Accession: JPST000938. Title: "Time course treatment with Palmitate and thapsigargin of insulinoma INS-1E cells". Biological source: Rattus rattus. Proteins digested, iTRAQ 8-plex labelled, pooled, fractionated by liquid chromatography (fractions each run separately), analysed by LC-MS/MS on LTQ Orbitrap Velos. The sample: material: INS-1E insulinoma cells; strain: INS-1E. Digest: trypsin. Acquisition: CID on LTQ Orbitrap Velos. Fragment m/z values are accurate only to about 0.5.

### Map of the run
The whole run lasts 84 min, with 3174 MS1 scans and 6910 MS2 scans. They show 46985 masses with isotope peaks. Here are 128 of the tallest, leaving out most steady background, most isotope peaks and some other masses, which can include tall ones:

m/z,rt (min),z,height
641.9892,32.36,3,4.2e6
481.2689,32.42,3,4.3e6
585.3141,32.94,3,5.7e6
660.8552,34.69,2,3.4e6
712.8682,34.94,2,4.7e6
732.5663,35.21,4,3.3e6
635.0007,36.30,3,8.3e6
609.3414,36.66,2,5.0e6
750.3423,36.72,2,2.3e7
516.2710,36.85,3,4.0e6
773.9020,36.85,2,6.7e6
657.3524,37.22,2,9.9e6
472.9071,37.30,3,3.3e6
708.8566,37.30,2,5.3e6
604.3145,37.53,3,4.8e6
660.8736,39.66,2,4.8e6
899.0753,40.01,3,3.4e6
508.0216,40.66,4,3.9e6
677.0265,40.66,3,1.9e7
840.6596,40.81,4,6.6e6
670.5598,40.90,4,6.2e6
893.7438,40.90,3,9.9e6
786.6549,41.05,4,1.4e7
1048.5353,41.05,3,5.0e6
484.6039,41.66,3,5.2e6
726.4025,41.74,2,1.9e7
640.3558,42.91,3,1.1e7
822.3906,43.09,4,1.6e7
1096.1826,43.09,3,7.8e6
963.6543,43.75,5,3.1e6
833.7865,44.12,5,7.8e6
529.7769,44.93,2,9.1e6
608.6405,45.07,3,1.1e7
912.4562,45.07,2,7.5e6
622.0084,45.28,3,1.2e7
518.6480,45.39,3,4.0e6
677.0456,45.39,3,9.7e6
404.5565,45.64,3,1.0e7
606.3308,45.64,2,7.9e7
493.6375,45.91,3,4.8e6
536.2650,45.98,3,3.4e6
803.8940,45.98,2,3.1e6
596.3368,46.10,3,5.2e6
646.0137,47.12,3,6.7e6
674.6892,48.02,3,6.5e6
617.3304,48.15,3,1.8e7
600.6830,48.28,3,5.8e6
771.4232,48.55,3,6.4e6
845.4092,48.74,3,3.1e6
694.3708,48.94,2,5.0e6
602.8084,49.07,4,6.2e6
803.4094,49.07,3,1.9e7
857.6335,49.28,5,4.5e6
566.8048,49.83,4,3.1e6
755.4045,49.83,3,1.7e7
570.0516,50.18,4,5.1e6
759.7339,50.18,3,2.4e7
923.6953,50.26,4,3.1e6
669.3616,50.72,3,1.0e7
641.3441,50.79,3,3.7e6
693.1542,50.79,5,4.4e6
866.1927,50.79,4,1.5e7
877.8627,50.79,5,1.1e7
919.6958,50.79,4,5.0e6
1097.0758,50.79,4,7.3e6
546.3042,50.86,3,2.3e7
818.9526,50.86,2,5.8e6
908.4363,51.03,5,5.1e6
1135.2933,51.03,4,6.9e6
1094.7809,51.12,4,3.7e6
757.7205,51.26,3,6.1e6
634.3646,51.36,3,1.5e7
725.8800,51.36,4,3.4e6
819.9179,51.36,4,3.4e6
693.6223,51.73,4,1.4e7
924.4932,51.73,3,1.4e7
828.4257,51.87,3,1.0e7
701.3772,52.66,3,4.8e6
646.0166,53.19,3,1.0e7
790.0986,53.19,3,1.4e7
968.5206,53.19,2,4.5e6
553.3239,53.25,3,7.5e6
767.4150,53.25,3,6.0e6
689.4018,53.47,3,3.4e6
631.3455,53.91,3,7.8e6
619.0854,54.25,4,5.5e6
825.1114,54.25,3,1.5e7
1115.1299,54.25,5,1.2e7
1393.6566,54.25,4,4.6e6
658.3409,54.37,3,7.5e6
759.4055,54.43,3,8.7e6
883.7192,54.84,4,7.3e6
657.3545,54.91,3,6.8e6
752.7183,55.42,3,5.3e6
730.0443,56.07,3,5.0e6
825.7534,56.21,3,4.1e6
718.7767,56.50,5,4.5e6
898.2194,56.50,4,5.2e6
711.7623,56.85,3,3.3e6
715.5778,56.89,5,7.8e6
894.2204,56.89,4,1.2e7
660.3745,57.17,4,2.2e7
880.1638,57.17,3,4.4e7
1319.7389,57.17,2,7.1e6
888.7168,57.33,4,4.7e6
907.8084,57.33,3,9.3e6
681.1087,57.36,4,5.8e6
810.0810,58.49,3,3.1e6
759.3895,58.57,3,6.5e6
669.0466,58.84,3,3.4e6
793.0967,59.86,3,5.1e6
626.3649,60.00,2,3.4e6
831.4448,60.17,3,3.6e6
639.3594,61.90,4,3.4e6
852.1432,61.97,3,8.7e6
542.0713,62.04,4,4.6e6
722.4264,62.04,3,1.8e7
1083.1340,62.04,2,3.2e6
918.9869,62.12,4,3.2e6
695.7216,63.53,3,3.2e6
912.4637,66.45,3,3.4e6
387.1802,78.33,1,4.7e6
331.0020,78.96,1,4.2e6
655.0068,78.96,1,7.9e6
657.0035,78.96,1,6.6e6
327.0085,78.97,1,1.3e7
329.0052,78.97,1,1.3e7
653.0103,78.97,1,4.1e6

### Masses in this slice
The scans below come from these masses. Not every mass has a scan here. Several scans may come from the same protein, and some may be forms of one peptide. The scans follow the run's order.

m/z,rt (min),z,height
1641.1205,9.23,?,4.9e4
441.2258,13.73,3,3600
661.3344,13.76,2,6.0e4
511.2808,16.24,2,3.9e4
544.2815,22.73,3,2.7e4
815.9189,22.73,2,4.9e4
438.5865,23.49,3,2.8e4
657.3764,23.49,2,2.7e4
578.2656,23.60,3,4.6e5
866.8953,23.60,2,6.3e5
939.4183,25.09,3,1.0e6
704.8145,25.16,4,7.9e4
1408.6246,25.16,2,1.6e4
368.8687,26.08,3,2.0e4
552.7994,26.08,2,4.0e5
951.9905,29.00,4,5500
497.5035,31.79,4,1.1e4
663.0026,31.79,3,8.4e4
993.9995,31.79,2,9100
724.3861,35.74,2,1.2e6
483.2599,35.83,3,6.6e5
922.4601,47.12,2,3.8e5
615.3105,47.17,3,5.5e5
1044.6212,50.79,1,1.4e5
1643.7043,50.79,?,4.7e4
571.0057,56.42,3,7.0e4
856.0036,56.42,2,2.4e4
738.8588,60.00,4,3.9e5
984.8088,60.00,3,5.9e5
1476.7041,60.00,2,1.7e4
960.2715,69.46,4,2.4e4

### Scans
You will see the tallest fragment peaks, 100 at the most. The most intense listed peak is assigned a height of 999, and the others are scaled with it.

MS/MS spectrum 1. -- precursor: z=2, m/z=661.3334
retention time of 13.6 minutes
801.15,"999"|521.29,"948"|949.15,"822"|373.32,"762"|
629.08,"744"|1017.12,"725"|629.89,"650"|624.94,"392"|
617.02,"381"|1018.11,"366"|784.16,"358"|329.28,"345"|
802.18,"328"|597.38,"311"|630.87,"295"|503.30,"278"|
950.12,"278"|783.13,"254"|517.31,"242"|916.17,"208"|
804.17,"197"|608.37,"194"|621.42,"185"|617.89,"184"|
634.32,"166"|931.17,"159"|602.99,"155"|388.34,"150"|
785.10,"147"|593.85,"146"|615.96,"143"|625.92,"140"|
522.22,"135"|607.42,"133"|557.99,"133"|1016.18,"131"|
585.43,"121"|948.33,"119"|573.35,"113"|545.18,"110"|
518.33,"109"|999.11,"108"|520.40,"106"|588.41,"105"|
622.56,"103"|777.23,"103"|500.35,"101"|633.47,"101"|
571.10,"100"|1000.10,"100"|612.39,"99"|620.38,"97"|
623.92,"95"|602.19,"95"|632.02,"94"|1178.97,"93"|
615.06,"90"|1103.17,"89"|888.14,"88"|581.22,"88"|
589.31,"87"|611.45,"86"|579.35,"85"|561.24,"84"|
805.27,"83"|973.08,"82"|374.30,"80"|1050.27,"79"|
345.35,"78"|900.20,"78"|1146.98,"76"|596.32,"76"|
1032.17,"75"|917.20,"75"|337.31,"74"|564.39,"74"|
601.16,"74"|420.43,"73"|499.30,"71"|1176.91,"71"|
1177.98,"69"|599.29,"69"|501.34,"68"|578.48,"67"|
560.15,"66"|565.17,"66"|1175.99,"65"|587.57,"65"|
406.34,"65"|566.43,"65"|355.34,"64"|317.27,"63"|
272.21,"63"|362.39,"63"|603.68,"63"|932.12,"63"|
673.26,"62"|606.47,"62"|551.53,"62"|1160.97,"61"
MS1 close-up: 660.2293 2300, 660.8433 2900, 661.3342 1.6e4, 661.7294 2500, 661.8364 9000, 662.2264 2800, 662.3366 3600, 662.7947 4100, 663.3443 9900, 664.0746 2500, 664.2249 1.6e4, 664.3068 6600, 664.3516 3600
Peak labels: y3+ at 373.32, y3+ isotope at 374.30, b2+ at 521.29, b2+ isotope at 522.22, y5+ at 545.18, y6+ at 673.26, b4+ at 777.23, y7-H2O+ at 783.13, y7+ at 801.15, y7+ isotope at 802.18, y8+ at 916.17, y8+ isotope at 917.20, b6-H2O+ at 931.17, b6+ at 949.15, b6+ isotope at 950.12, b7-H2O+ at 1032.17, b7+ at 1050.27
Candidate: [iTRAQ8plex]-TDQQGDTPR [0.95]

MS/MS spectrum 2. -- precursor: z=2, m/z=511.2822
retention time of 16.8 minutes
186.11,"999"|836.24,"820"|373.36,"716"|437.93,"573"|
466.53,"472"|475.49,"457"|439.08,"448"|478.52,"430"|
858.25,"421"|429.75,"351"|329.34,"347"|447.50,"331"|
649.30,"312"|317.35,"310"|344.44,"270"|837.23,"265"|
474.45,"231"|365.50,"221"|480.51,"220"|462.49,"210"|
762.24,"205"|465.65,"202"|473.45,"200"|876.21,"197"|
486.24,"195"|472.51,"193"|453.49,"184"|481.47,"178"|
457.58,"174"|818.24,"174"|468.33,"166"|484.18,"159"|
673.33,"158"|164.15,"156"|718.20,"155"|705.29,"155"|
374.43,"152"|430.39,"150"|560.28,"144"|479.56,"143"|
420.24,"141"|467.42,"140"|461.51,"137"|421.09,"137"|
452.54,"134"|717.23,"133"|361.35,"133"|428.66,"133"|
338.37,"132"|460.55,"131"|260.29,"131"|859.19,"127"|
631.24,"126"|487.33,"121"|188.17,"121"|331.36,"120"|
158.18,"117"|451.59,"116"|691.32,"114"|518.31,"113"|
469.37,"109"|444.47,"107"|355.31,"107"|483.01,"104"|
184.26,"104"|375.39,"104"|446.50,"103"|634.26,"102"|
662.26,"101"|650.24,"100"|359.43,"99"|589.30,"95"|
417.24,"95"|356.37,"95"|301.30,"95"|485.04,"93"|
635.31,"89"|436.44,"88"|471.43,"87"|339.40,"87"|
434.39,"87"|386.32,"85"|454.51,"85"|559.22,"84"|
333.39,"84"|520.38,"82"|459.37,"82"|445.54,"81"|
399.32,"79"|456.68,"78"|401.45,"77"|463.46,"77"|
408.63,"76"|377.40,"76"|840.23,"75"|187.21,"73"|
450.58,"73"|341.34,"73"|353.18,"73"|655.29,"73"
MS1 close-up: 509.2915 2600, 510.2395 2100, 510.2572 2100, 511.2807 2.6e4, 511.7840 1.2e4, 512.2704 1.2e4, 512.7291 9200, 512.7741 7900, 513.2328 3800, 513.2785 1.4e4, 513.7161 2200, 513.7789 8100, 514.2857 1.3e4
Peak labels: none made
Candidate: no confident match

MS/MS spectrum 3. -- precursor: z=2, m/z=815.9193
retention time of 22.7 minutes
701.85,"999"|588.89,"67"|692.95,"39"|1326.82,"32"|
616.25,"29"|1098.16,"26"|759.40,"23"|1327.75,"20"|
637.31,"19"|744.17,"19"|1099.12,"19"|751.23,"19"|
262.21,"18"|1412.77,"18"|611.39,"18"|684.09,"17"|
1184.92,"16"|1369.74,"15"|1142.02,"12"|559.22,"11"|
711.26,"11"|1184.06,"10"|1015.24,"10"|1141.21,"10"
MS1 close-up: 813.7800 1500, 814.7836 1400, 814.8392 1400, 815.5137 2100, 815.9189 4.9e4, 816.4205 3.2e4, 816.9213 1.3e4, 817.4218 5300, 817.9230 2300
Peak labels: y5+ at 559.22, y8++ at 588.89, y6+ at 616.25, y10-H2O++ at 692.95, y10++ at 701.85, y11++ at 759.40
Candidate: [Acetyl]-ADPEK[iTRAQ8plex]QGPAESR [0.99]

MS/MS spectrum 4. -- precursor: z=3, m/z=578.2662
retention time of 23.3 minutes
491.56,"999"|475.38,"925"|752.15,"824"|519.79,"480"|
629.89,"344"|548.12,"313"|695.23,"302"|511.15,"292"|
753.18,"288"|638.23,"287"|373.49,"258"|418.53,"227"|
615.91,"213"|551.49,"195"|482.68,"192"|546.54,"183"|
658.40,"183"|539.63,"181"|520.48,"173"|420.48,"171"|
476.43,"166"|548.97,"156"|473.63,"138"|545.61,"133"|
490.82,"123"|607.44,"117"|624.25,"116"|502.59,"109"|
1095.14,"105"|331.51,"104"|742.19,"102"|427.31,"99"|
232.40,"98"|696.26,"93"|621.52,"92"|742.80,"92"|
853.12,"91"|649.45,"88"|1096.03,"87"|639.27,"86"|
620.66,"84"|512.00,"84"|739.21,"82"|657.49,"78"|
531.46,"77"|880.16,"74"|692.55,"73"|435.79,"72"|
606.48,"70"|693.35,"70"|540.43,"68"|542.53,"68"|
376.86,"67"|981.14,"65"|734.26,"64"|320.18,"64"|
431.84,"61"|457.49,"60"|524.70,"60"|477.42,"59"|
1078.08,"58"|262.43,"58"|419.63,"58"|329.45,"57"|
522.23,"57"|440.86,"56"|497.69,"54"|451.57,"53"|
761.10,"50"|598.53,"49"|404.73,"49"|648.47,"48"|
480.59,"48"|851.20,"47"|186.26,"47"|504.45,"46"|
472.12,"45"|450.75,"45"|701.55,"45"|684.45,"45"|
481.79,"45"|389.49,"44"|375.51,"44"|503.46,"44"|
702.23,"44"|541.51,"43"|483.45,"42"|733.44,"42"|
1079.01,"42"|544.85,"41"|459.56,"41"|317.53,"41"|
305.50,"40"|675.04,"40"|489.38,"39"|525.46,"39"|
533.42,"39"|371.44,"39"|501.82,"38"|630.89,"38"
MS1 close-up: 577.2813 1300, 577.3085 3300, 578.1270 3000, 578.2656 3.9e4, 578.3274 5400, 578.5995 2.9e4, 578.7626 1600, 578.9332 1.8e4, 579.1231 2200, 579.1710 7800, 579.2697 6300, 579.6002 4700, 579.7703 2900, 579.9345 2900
Peak labels: y8++ at 376.86, y9++ at 440.86, y5+ at 475.38, y5+ isotope at 476.43, b6++ at 491.56, b7++ at 519.79, b8++ at 548.12, b3+ at 624.25, b9++ at 629.89, y6+ at 638.23, y6+ isotope at 639.27, b10-H2O++ at 649.45, y13++ at 657.49, b10++ at 658.40, y7+ at 695.23, y7+ isotope at 696.26, b4+ at 739.21, y8+ at 752.15, y8+ isotope at 753.18
Candidate: [iTRAQ8plex]-DGM[Oxidation]DNQGGYGSVGR [0.99]

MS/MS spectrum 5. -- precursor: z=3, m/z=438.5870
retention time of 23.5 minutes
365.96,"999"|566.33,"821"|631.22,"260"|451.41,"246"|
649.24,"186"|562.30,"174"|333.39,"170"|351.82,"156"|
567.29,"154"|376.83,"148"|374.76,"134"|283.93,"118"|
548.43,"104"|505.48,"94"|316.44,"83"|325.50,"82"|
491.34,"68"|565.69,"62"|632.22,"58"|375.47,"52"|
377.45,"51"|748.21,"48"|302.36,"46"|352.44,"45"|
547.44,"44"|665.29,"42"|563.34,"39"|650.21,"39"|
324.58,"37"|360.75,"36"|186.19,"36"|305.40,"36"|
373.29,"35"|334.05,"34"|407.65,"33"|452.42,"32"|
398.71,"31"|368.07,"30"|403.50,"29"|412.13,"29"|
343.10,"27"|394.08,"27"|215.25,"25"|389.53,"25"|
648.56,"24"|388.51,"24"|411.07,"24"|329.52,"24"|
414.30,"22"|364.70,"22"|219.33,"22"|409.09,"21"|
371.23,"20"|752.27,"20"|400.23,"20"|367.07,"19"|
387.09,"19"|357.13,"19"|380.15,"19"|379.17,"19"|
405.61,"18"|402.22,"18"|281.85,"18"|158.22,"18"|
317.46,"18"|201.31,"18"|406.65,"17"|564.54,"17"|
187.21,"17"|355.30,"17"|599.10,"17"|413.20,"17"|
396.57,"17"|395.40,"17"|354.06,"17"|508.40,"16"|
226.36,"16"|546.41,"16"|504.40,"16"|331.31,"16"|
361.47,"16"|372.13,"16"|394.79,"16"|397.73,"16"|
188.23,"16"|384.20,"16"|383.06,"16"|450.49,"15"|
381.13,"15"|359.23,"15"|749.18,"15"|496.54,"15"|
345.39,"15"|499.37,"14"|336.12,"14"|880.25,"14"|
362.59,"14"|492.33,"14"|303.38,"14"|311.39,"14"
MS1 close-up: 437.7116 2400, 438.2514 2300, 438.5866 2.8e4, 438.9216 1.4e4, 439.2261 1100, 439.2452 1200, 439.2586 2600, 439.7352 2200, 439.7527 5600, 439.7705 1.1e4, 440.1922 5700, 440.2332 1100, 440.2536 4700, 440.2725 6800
Peak labels: y2++ at 283.93, b4-H2O++ at 316.44, b4++ at 325.50, y3++ at 333.39, b5-H2O++ at 365.96, b5++ at 374.76, y4++ at 376.83, y1+ at 451.41, y1+ isotope at 452.42, b2+ at 491.34, b2+ isotope at 492.33, y2-H2O+ at 548.43, b3+ at 562.30, b3+ isotope at 563.34, y2+ at 566.33, y2+ isotope at 567.29, b4-H2O+ at 631.22, b4-H2O+ isotope at 632.22, b4+ at 649.24, b4+ isotope at 650.21, y3+ at 665.29
Candidate: [iTRAQ8plex]-DAASVDK[iTRAQ8plex] [0.95]

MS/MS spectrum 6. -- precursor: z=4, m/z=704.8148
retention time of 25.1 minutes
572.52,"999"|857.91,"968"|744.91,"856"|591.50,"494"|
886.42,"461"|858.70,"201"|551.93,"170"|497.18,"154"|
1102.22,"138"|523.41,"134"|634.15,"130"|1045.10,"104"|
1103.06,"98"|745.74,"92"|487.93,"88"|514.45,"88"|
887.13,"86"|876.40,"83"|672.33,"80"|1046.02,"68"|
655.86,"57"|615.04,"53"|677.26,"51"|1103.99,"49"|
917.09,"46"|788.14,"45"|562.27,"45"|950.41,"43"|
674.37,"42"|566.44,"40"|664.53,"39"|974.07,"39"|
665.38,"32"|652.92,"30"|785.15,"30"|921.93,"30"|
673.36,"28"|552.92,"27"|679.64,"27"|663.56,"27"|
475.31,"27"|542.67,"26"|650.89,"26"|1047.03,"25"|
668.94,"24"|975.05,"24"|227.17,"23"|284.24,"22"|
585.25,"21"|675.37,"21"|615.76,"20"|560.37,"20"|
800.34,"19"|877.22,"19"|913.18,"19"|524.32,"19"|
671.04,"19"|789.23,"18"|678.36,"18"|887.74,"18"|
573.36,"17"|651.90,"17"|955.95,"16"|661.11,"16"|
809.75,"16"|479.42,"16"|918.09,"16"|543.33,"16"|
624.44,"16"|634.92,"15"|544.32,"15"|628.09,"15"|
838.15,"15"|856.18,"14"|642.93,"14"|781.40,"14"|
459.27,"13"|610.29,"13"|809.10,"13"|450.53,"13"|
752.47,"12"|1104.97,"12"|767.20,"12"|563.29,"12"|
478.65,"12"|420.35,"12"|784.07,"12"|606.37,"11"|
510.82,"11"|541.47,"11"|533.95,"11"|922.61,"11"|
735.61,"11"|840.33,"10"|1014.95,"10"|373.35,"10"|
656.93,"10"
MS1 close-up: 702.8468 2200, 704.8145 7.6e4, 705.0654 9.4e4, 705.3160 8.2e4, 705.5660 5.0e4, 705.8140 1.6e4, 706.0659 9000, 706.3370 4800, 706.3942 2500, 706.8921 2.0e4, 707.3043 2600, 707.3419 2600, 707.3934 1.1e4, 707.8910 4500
Peak labels: b8++ at 487.93, y14+++ at 497.18, b9++ at 523.41, b10++ at 551.93, y16+++ at 572.52, y17+++ at 591.50, y19+++ at 634.15, b12++ at 664.53, y14++ at 744.91, b15++ at 785.15, b6+ at 788.14, b6+ isotope at 789.23, y16++ at 857.91, y25+++ at 876.40, y17++ at 886.42, b7+ at 917.09, b7+ isotope at 918.09, y18++ at 921.93, y19++ at 950.41, b8+ at 974.07, b8+ isotope at 975.05, b9+ at 1045.10, b9+ isotope at 1046.02, b10+ at 1102.22, b10+ isotope at 1103.06
Candidate: [Acetyl]-M[Oxidation]ERSPEEGAGPEPSGQSPATDSTRER [0.99]

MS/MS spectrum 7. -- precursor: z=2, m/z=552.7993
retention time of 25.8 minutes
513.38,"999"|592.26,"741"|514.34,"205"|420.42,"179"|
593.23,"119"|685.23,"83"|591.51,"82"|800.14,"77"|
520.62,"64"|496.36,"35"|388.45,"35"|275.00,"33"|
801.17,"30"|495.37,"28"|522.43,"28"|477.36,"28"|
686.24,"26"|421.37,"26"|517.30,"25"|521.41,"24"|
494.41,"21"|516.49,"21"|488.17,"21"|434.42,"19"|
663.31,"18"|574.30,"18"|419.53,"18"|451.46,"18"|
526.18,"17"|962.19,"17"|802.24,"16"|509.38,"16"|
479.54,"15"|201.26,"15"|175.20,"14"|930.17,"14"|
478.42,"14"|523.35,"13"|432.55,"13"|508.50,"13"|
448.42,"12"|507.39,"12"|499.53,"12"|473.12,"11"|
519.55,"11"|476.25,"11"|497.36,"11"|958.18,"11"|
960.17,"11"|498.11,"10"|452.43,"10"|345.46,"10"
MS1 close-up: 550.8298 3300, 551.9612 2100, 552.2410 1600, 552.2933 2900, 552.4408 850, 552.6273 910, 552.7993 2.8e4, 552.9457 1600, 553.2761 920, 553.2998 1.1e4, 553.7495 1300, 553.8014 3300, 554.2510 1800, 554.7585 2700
Peak labels: b1+ at 420.42, b1+ isotope at 421.37, b2+ at 477.36, y4-H2O+ at 495.37, y4-NH3+ at 496.36, y4-NH3+ isotope at 497.36, y4+ at 513.38, y4+ isotope at 514.34, b3+ at 592.26, b3+ isotope at 593.23, y6+ at 685.23, y6+ isotope at 686.24
Candidate: [iTRAQ8plex]-DGDPLQR [0.95]

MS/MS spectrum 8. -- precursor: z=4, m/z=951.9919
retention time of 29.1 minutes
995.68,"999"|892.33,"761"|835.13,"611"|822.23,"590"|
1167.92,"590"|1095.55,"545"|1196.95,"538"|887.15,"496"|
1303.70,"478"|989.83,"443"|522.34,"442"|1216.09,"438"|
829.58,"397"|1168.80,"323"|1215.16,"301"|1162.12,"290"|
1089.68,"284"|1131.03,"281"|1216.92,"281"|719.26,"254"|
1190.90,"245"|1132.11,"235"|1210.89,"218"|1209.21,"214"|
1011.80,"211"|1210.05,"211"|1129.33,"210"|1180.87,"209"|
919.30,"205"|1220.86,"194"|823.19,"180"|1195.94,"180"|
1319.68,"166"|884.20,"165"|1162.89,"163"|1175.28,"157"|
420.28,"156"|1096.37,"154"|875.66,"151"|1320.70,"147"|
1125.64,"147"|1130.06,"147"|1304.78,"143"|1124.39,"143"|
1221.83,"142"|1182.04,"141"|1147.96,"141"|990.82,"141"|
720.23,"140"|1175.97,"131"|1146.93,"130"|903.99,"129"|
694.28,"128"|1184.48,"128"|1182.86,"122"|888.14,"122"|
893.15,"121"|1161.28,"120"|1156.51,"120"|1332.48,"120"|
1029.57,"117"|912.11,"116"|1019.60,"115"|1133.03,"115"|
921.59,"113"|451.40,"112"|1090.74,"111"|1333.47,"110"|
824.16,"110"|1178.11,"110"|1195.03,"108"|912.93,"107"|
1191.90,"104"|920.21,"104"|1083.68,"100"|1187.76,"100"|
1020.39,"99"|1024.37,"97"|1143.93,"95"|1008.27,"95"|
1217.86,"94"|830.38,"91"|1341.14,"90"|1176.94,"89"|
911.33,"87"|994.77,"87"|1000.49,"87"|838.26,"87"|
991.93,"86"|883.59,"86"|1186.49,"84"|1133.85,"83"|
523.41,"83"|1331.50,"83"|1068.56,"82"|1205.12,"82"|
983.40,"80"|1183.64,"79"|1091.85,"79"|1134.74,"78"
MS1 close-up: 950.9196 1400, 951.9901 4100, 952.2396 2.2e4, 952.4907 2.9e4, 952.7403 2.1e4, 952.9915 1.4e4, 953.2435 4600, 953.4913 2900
Peak labels: none made
Candidate: not identified

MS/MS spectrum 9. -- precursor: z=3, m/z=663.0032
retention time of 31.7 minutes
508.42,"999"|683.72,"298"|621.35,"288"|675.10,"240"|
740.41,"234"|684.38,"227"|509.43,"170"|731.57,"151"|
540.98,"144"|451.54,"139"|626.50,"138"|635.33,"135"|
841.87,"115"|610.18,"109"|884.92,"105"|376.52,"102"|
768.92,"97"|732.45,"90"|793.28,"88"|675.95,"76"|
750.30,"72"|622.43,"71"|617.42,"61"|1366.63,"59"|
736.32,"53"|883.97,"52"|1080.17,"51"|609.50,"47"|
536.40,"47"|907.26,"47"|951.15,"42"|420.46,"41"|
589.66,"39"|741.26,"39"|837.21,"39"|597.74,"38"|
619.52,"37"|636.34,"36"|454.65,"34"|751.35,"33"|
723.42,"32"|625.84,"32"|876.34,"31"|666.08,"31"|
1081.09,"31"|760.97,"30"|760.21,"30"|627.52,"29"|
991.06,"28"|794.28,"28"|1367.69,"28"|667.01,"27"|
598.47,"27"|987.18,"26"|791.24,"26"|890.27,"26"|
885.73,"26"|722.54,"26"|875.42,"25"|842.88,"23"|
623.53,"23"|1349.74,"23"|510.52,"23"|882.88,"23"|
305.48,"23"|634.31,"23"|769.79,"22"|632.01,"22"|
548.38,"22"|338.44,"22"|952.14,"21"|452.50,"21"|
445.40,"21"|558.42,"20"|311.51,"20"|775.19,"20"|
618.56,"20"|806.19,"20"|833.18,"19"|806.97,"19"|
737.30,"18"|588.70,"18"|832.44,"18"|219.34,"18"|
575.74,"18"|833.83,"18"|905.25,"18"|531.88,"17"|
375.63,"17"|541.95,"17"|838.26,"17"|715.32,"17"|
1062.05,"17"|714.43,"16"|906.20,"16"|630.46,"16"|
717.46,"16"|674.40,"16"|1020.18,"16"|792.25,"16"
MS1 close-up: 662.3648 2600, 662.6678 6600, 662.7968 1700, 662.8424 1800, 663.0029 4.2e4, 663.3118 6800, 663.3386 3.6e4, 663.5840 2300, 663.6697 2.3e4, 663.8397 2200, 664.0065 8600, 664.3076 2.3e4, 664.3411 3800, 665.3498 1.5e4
Peak labels: y1+ at 451.54, y1+ isotope at 452.50, y2+ at 508.42, y2+ isotope at 509.43, b2+ at 536.40, b7++ at 540.98, b8++ at 597.74, y9++ at 619.52, y3+ at 621.35, y3+ isotope at 622.43, b9++ at 626.50, b3+ at 635.33, b3+ isotope at 636.34, b10-H2O++ at 675.10, b10++ at 683.72, b11-H2O++ at 731.57, y4+ at 736.32, y4+ isotope at 737.30, b11++ at 740.41, b4+ at 750.30, b4+ isotope at 751.35, b12++ at 768.92, y5+ at 793.28, y5+ isotope at 794.28, b10+ at 1366.63, b10+ isotope at 1367.69
Candidate: [iTRAQ8plex]-AC[Carbamidomethyl]VDSNENGDLGK[iTRAQ8plex] [0.99]

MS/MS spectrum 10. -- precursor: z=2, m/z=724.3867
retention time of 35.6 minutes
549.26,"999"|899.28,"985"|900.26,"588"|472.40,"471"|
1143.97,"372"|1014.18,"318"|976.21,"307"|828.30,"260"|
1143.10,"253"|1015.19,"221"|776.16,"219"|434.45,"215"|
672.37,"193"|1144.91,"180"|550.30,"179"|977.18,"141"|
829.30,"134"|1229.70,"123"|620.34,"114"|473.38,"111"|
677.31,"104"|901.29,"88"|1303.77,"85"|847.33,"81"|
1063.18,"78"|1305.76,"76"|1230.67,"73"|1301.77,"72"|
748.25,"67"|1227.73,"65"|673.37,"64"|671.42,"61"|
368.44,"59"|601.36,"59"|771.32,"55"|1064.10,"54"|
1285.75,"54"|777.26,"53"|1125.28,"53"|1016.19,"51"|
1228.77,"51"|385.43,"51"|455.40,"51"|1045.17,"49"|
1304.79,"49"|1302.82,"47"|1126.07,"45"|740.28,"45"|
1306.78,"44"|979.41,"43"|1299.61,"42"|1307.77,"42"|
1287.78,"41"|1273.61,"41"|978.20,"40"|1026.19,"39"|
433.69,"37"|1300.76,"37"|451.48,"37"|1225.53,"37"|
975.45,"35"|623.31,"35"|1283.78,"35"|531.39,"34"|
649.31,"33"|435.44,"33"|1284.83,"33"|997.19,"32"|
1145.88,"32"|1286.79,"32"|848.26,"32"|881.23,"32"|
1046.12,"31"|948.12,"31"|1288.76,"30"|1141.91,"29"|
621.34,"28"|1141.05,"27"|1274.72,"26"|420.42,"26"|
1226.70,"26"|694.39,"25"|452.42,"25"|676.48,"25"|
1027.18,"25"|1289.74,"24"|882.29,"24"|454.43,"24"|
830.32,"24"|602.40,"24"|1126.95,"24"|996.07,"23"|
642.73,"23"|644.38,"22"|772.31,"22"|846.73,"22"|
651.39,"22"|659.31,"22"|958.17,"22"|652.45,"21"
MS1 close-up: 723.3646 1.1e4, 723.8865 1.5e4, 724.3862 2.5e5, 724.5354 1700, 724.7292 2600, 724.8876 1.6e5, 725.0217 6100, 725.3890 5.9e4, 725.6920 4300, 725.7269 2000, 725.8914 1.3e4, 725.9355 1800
Peak labels: y4+ at 472.40, y4+ isotope at 473.38, b2+ at 549.26, b2+ isotope at 550.30, y5+ at 601.36, y5+ isotope at 602.40, b3+ at 620.34, b3+ isotope at 621.34, a4+ at 649.31, b4-H2O+ at 659.31, y6+ at 672.37, y6+ isotope at 673.37, b4+ at 677.31, y7+ at 771.32, y7+ isotope at 772.31, b5+ at 776.16, b5+ isotope at 777.26, y8+ at 828.30, b6+ at 847.33, b6+ isotope at 848.26, y9+ at 899.28, y9+ isotope at 900.26, b7+ at 976.21, b7+ isotope at 977.18, y10+ at 1014.18, y10+ isotope at 1015.19, b10+ at 1273.61, b10+ isotope at 1274.72
Candidate: [iTRAQ8plex]-EDAGVAESPLR [0.99]

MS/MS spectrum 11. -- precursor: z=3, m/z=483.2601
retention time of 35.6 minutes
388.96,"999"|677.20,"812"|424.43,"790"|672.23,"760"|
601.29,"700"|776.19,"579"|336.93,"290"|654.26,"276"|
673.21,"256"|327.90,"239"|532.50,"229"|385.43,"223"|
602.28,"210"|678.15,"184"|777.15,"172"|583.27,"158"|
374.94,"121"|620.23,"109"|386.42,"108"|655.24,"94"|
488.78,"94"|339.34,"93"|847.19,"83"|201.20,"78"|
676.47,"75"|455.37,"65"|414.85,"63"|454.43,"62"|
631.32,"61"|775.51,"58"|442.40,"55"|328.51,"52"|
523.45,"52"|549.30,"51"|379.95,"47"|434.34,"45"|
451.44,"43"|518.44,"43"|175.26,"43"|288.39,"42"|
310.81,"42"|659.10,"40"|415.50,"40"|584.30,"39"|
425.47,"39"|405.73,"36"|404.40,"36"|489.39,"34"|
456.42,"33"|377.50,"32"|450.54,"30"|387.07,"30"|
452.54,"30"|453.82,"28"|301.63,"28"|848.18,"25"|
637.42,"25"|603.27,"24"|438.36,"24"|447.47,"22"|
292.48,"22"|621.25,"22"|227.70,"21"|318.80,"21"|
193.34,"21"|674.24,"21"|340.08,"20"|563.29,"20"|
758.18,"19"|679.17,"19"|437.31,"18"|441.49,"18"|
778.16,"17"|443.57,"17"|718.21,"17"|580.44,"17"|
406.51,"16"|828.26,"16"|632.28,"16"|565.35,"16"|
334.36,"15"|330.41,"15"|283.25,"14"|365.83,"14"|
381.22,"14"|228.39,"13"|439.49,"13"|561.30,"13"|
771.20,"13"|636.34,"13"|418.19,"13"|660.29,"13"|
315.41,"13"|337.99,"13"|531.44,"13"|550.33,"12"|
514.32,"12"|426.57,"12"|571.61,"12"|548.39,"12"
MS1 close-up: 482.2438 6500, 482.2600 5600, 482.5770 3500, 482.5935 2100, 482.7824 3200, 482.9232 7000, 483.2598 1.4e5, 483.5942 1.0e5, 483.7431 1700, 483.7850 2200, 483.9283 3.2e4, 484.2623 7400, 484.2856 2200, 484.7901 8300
The same neutral mass as scan 10, in a different charge state and at about the same time. The peaks in common include that scan's b2+, b3+, b4+, b5+, b6+, y5+ and y6+.
Peak labels: y6++ at 336.93, b4++ at 339.34, b5++ at 388.96, b6++ at 424.43, b7++ at 488.78, b8++ at 532.50, b2+ at 549.30, b2+ isotope at 550.33, y5+ at 601.29, y5+ isotope at 602.28, b3+ at 620.23, b3+ isotope at 621.25, y6-H2O+ at 654.26, y6-H2O+ isotope at 655.24, y6+ at 672.23, y6+ isotope at 673.21, b4+ at 677.20, b4+ isotope at 678.15, b5+ at 776.19, b5+ isotope at 777.15, b6+ at 847.19, b6+ isotope at 848.18
Candidate: [iTRAQ8plex]-EDAGVAESPLR [0.99]

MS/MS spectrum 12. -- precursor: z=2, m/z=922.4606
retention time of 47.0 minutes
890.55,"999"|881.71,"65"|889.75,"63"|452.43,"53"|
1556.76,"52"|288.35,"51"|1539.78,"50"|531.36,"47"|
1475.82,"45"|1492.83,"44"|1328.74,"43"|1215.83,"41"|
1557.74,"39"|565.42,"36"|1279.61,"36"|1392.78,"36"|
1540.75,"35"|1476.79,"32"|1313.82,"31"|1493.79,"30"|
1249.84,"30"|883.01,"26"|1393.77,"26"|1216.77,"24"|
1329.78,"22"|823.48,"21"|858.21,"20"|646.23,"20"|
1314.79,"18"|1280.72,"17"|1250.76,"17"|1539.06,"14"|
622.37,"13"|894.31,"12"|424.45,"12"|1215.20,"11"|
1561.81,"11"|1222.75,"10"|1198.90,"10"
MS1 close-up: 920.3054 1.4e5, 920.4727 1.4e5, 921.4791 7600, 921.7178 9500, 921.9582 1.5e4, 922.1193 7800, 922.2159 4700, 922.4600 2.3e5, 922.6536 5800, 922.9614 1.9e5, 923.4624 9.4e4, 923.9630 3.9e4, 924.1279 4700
Peak labels: y2+ at 288.35, a1+ at 424.45, b1+ at 452.43, y4+ at 531.36, b2+ at 565.42, b5+ at 823.48, y11+ at 1279.61, y11+ isotope at 1280.72, b9+ at 1313.82, b9+ isotope at 1314.79, y12+ at 1392.78, y12+ isotope at 1393.77, b11-NH3+ at 1539.78, b11-NH3+ isotope at 1540.75, b11+ at 1556.76, b11+ isotope at 1557.74
Candidate: [iTRAQ8plex]-FLGSNVM[Oxidation]EDQDLR [0.99]

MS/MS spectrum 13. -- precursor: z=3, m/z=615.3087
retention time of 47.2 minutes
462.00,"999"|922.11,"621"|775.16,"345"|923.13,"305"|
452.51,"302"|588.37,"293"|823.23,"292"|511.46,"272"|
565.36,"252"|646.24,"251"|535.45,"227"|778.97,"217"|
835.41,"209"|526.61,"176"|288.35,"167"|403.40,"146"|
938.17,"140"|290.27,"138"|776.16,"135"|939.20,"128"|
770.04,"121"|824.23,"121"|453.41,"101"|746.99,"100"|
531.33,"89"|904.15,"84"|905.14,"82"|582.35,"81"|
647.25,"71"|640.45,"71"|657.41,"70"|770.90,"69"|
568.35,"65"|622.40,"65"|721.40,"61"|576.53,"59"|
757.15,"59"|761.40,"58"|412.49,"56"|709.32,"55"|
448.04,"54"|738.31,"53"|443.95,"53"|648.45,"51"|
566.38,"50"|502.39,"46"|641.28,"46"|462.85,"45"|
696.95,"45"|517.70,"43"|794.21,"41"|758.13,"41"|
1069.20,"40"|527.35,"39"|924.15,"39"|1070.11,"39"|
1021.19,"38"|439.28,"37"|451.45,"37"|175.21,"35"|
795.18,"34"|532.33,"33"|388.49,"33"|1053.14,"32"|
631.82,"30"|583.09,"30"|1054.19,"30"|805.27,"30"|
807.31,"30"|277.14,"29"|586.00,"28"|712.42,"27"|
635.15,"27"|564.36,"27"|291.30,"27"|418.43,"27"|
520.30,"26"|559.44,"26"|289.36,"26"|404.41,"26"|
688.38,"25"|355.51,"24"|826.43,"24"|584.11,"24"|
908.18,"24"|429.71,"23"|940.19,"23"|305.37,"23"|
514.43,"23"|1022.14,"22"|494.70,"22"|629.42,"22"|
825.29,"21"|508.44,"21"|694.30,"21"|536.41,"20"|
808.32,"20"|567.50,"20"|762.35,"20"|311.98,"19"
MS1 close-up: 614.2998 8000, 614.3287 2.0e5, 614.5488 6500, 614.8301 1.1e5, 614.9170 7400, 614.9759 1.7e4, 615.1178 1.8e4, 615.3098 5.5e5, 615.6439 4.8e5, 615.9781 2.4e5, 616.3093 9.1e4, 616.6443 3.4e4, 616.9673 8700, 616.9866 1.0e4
Same neutral mass as scan 12, at another charge and at about the same time. Shared peaks include scan 12's b2+, b5+, y2+ and y4+.
Peak labels: y1+ at 175.21, y2+ at 288.35, b6++ or y7++ at 462.00, y8++ at 511.46, y4+ at 531.33, y4+ isotope at 532.33, b7++ at 535.45, b2+ at 565.36, b2+ isotope at 566.38, b3+ at 622.40, y5+ at 646.24, y5+ isotope at 647.25, b4+ at 709.32, b11-H2O++ at 770.04, y6+ at 775.16, y6+ isotope at 776.16, b11++ at 778.97, b5+ at 823.23, b5+ isotope at 824.23, b12++ at 835.41, y7+ at 922.11, y7+ isotope at 923.13
Candidate: [iTRAQ8plex]-FLGSNVM[Oxidation]EDQDLR [0.99]

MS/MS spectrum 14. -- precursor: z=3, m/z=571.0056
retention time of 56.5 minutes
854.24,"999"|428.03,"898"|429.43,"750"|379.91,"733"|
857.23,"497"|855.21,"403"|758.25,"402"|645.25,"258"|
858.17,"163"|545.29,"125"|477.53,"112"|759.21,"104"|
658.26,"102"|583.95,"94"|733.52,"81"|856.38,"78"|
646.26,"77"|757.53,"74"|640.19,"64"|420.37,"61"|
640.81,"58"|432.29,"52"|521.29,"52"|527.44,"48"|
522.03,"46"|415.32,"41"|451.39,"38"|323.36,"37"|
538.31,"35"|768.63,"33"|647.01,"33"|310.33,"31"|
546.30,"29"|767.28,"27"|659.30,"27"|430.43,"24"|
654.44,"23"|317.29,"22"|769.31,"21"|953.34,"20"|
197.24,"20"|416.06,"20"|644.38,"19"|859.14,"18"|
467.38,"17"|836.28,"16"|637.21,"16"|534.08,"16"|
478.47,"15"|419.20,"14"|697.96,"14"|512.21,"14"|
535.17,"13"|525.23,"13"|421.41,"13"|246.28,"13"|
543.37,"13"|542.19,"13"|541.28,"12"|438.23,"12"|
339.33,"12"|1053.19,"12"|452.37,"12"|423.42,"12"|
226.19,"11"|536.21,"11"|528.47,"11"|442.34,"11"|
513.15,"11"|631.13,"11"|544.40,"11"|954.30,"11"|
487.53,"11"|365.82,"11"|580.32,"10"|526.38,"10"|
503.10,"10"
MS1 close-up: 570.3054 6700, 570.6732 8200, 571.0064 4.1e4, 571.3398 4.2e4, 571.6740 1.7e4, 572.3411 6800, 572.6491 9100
Peak labels: y3+ at 317.29, y8++ at 428.03, b5++ at 429.43, y4+ at 432.29, y9++ or b6++ at 477.53, y5+ at 545.29, y5+ isotope at 546.30, b8++ at 583.95, b3+ at 645.25, y6+ at 658.26, y6+ isotope at 659.30, b11++ at 733.52, y7+ at 757.53, b4+ at 758.25, b4+ isotope at 759.21, y8+ at 854.24, y8+ isotope at 855.21, b5+ at 857.23, b5+ isotope at 858.17, y9+ at 953.34, y9+ isotope at 954.30
Candidate: [iTRAQ8plex]-DPQLVPVLIDAAR [0.99]

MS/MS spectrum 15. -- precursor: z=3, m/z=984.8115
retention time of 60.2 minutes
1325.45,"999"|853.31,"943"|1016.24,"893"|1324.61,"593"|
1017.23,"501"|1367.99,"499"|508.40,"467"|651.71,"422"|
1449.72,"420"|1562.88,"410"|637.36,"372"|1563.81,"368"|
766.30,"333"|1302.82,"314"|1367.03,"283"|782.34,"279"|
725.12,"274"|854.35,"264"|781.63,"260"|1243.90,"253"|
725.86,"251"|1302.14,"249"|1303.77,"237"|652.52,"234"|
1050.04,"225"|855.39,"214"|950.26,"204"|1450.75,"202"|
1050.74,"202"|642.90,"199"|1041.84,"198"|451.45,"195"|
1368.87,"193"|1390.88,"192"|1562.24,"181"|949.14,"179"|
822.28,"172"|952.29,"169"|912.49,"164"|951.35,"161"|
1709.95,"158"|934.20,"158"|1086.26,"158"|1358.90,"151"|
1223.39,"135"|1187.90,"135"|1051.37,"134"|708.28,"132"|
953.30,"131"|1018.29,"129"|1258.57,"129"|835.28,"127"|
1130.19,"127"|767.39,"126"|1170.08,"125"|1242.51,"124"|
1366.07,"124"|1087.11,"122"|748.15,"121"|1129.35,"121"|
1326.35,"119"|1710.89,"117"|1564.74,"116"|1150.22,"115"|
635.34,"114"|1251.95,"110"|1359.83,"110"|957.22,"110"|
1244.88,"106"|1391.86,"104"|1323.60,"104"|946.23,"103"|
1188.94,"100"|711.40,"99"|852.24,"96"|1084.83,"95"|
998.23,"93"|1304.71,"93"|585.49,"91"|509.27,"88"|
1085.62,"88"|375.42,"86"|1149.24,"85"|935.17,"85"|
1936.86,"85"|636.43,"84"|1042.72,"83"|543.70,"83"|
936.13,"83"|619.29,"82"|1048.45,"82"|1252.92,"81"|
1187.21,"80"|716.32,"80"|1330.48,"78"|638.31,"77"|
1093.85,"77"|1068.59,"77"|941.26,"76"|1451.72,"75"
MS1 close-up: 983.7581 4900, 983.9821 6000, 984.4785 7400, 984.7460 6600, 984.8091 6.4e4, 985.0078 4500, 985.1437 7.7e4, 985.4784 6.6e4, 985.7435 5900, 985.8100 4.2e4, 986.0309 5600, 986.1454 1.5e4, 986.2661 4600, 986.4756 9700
Peak labels: y1+ at 451.45, y2+ at 508.40, y2+ isotope at 509.27, y3+ at 637.36, y3+ isotope at 638.31, b3+ at 708.28, b9-H2O++ at 716.32, y4+ at 766.30, y4+ isotope at 767.39, b10++ at 782.34, b4+ at 822.28, y5+ at 853.31, y5+ isotope at 854.35, b12++ at 912.49, y13++ at 934.20, y6+ at 1016.24, y6+ isotope at 1017.23, b14++ at 1050.74, b6-H2O+ at 1068.59, b15++ at 1093.85, y17++ at 1187.90, b17++ at 1223.39, b18++ at 1251.95, b8+ at 1302.82, b8+ isotope at 1303.77, y9+ at 1390.88, y9+ isotope at 1391.86, b9+ at 1449.72, b9+ isotope at 1450.75, b10+ at 1562.88, b10+ isotope at 1563.81, b11+ at 1709.95, b11+ isotope at 1710.89, b13+ at 1936.86
Candidate: [iTRAQ8plex]-C[Carbamidomethyl]NENYTTDFIFNLYSEEGK[iTRAQ8plex] [0.99]

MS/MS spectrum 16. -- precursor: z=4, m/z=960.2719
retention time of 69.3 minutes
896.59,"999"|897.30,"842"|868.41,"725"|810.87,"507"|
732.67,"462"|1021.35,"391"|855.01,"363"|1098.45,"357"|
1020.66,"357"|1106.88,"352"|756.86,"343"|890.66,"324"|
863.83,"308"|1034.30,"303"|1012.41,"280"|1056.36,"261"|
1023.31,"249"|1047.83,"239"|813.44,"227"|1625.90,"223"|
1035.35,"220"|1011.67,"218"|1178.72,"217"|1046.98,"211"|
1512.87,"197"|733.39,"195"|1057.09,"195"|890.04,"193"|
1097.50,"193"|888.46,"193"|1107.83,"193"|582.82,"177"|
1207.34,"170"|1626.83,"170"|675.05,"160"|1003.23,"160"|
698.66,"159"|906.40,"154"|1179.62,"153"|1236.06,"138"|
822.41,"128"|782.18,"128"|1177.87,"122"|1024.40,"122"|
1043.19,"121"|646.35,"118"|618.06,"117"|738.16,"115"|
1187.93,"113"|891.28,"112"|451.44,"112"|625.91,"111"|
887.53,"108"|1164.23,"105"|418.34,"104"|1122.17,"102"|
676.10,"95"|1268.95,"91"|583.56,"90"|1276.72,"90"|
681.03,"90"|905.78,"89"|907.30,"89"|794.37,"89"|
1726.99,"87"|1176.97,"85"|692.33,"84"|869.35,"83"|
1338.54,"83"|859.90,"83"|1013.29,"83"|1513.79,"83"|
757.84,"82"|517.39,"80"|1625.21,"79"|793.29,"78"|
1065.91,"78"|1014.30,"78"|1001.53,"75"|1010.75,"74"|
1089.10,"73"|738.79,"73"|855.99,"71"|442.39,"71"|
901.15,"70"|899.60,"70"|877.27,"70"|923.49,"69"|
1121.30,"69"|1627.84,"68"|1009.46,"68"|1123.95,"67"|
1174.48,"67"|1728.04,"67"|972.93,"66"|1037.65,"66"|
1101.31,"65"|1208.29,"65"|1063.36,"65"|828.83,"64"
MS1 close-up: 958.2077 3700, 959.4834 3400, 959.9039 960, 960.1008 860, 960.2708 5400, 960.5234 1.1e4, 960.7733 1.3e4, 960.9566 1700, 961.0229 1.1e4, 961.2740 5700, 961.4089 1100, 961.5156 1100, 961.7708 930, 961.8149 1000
Peak labels: b1+ at 418.34, y2++ at 442.39, y1+ at 451.44, b2+ at 517.39, b3+ at 646.35, y10++ at 810.87, b13-H2O++ at 890.66, y12++ at 897.30, b13++ at 899.60, b14++ at 972.93, y14++ at 1021.35, b16-H2O++ at 1043.19, y16++ at 1106.88, b19-H2O++ at 1178.72, b19++ at 1187.93, b10+ at 1512.87, b10+ isotope at 1513.79, b11+ at 1625.90, b11+ isotope at 1626.83, b12+ at 1726.99, b12+ isotope at 1728.04
Candidate: [iTRAQ8plex]-IVEFLQSFDEITAM[Oxidation]TGDGVNDAPALK[iTRAQ8plex]K[iTRAQ8plex] [0.99]

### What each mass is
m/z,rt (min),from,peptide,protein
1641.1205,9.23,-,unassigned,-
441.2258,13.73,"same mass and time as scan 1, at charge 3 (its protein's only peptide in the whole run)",[iTRAQ8plex]-TDQQGDTPR,Dgkz (rests on one peptide)
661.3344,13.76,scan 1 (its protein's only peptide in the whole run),[iTRAQ8plex]-TDQQGDTPR,Dgkz (rests on one peptide)
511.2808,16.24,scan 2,unassigned,-
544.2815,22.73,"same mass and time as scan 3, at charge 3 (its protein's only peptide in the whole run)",[Acetyl]-ADPEK[iTRAQ8plex]QGPAESR,Nap1l5 (rests on one peptide)
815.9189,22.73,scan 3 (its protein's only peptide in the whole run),[Acetyl]-ADPEK[iTRAQ8plex]QGPAESR,Nap1l5 (rests on one peptide)
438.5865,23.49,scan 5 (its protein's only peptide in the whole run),[iTRAQ8plex]-DAASVDK[iTRAQ8plex],Hnrnpdl (rests on one peptide)
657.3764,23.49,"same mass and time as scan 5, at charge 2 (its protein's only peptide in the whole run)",[iTRAQ8plex]-DAASVDK[iTRAQ8plex],Hnrnpdl (rests on one peptide)
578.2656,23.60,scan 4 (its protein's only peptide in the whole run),[iTRAQ8plex]-DGM[Oxidation]DNQGGYGSVGR,Hnrnph3 (rests on one peptide)
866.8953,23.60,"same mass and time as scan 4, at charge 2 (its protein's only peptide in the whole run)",[iTRAQ8plex]-DGM[Oxidation]DNQGGYGSVGR,Hnrnph3 (rests on one peptide)
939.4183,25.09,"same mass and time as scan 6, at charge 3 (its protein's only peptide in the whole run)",[Acetyl]-M[Oxidation]ERSPEEGAGPEPSGQSPATDSTRER,Esyt1 (rests on one peptide)
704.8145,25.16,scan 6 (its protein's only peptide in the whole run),[Acetyl]-M[Oxidation]ERSPEEGAGPEPSGQSPATDSTRER,Esyt1 (rests on one peptide)
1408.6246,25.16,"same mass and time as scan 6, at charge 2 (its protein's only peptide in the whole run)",[Acetyl]-M[Oxidation]ERSPEEGAGPEPSGQSPATDSTRER,Esyt1 (rests on one peptide)
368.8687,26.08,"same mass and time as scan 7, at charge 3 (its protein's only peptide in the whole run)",[iTRAQ8plex]-DGDPLQR,Ap1g2 (rests on one peptide)
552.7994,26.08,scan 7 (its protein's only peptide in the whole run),[iTRAQ8plex]-DGDPLQR,Ap1g2 (rests on one peptide)
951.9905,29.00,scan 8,unassigned,-
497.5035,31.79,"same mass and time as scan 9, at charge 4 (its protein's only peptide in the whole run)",[iTRAQ8plex]-AC[Carbamidomethyl]VDSNENGDLGK[iTRAQ8plex],Tpp2 (rests on one peptide)
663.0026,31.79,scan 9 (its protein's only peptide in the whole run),[iTRAQ8plex]-AC[Carbamidomethyl]VDSNENGDLGK[iTRAQ8plex],Tpp2 (rests on one peptide)
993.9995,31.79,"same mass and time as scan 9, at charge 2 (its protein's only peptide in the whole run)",[iTRAQ8plex]-AC[Carbamidomethyl]VDSNENGDLGK[iTRAQ8plex],Tpp2 (rests on one peptide)
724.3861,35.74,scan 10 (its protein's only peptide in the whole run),[iTRAQ8plex]-EDAGVAESPLR,Nup88 (rests on one peptide)
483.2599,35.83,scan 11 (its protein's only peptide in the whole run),[iTRAQ8plex]-EDAGVAESPLR,Nup88 (rests on one peptide)
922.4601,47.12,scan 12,[iTRAQ8plex]-FLGSNVM[Oxidation]EDQDLR,Anks1a
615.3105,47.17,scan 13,[iTRAQ8plex]-FLGSNVM[Oxidation]EDQDLR,Anks1a
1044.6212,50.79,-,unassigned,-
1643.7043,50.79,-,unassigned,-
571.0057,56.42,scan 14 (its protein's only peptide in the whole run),[iTRAQ8plex]-DPQLVPVLIDAAR,Nsdhl (rests on one peptide)
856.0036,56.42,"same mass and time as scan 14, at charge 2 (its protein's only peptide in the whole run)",[iTRAQ8plex]-DPQLVPVLIDAAR,Nsdhl (rests on one peptide)
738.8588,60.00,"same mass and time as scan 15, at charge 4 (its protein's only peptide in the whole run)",[iTRAQ8plex]-C[Carbamidomethyl]NENYTTDFIFNLYSEEGK[iTRAQ8plex],Pfkm (rests on one peptide)
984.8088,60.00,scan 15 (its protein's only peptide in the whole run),[iTRAQ8plex]-C[Carbamidomethyl]NENYTTDFIFNLYSEEGK[iTRAQ8plex],Pfkm (rests on one peptide)
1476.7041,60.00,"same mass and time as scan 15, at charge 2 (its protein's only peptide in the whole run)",[iTRAQ8plex]-C[Carbamidomethyl]NENYTTDFIFNLYSEEGK[iTRAQ8plex],Pfkm (rests on one peptide)
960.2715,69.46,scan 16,[iTRAQ8plex]-IVEFLQSFDEITAM[Oxidation]TGDGVNDAPALK[iTRAQ8plex]K[iTRAQ8plex],Atp2a2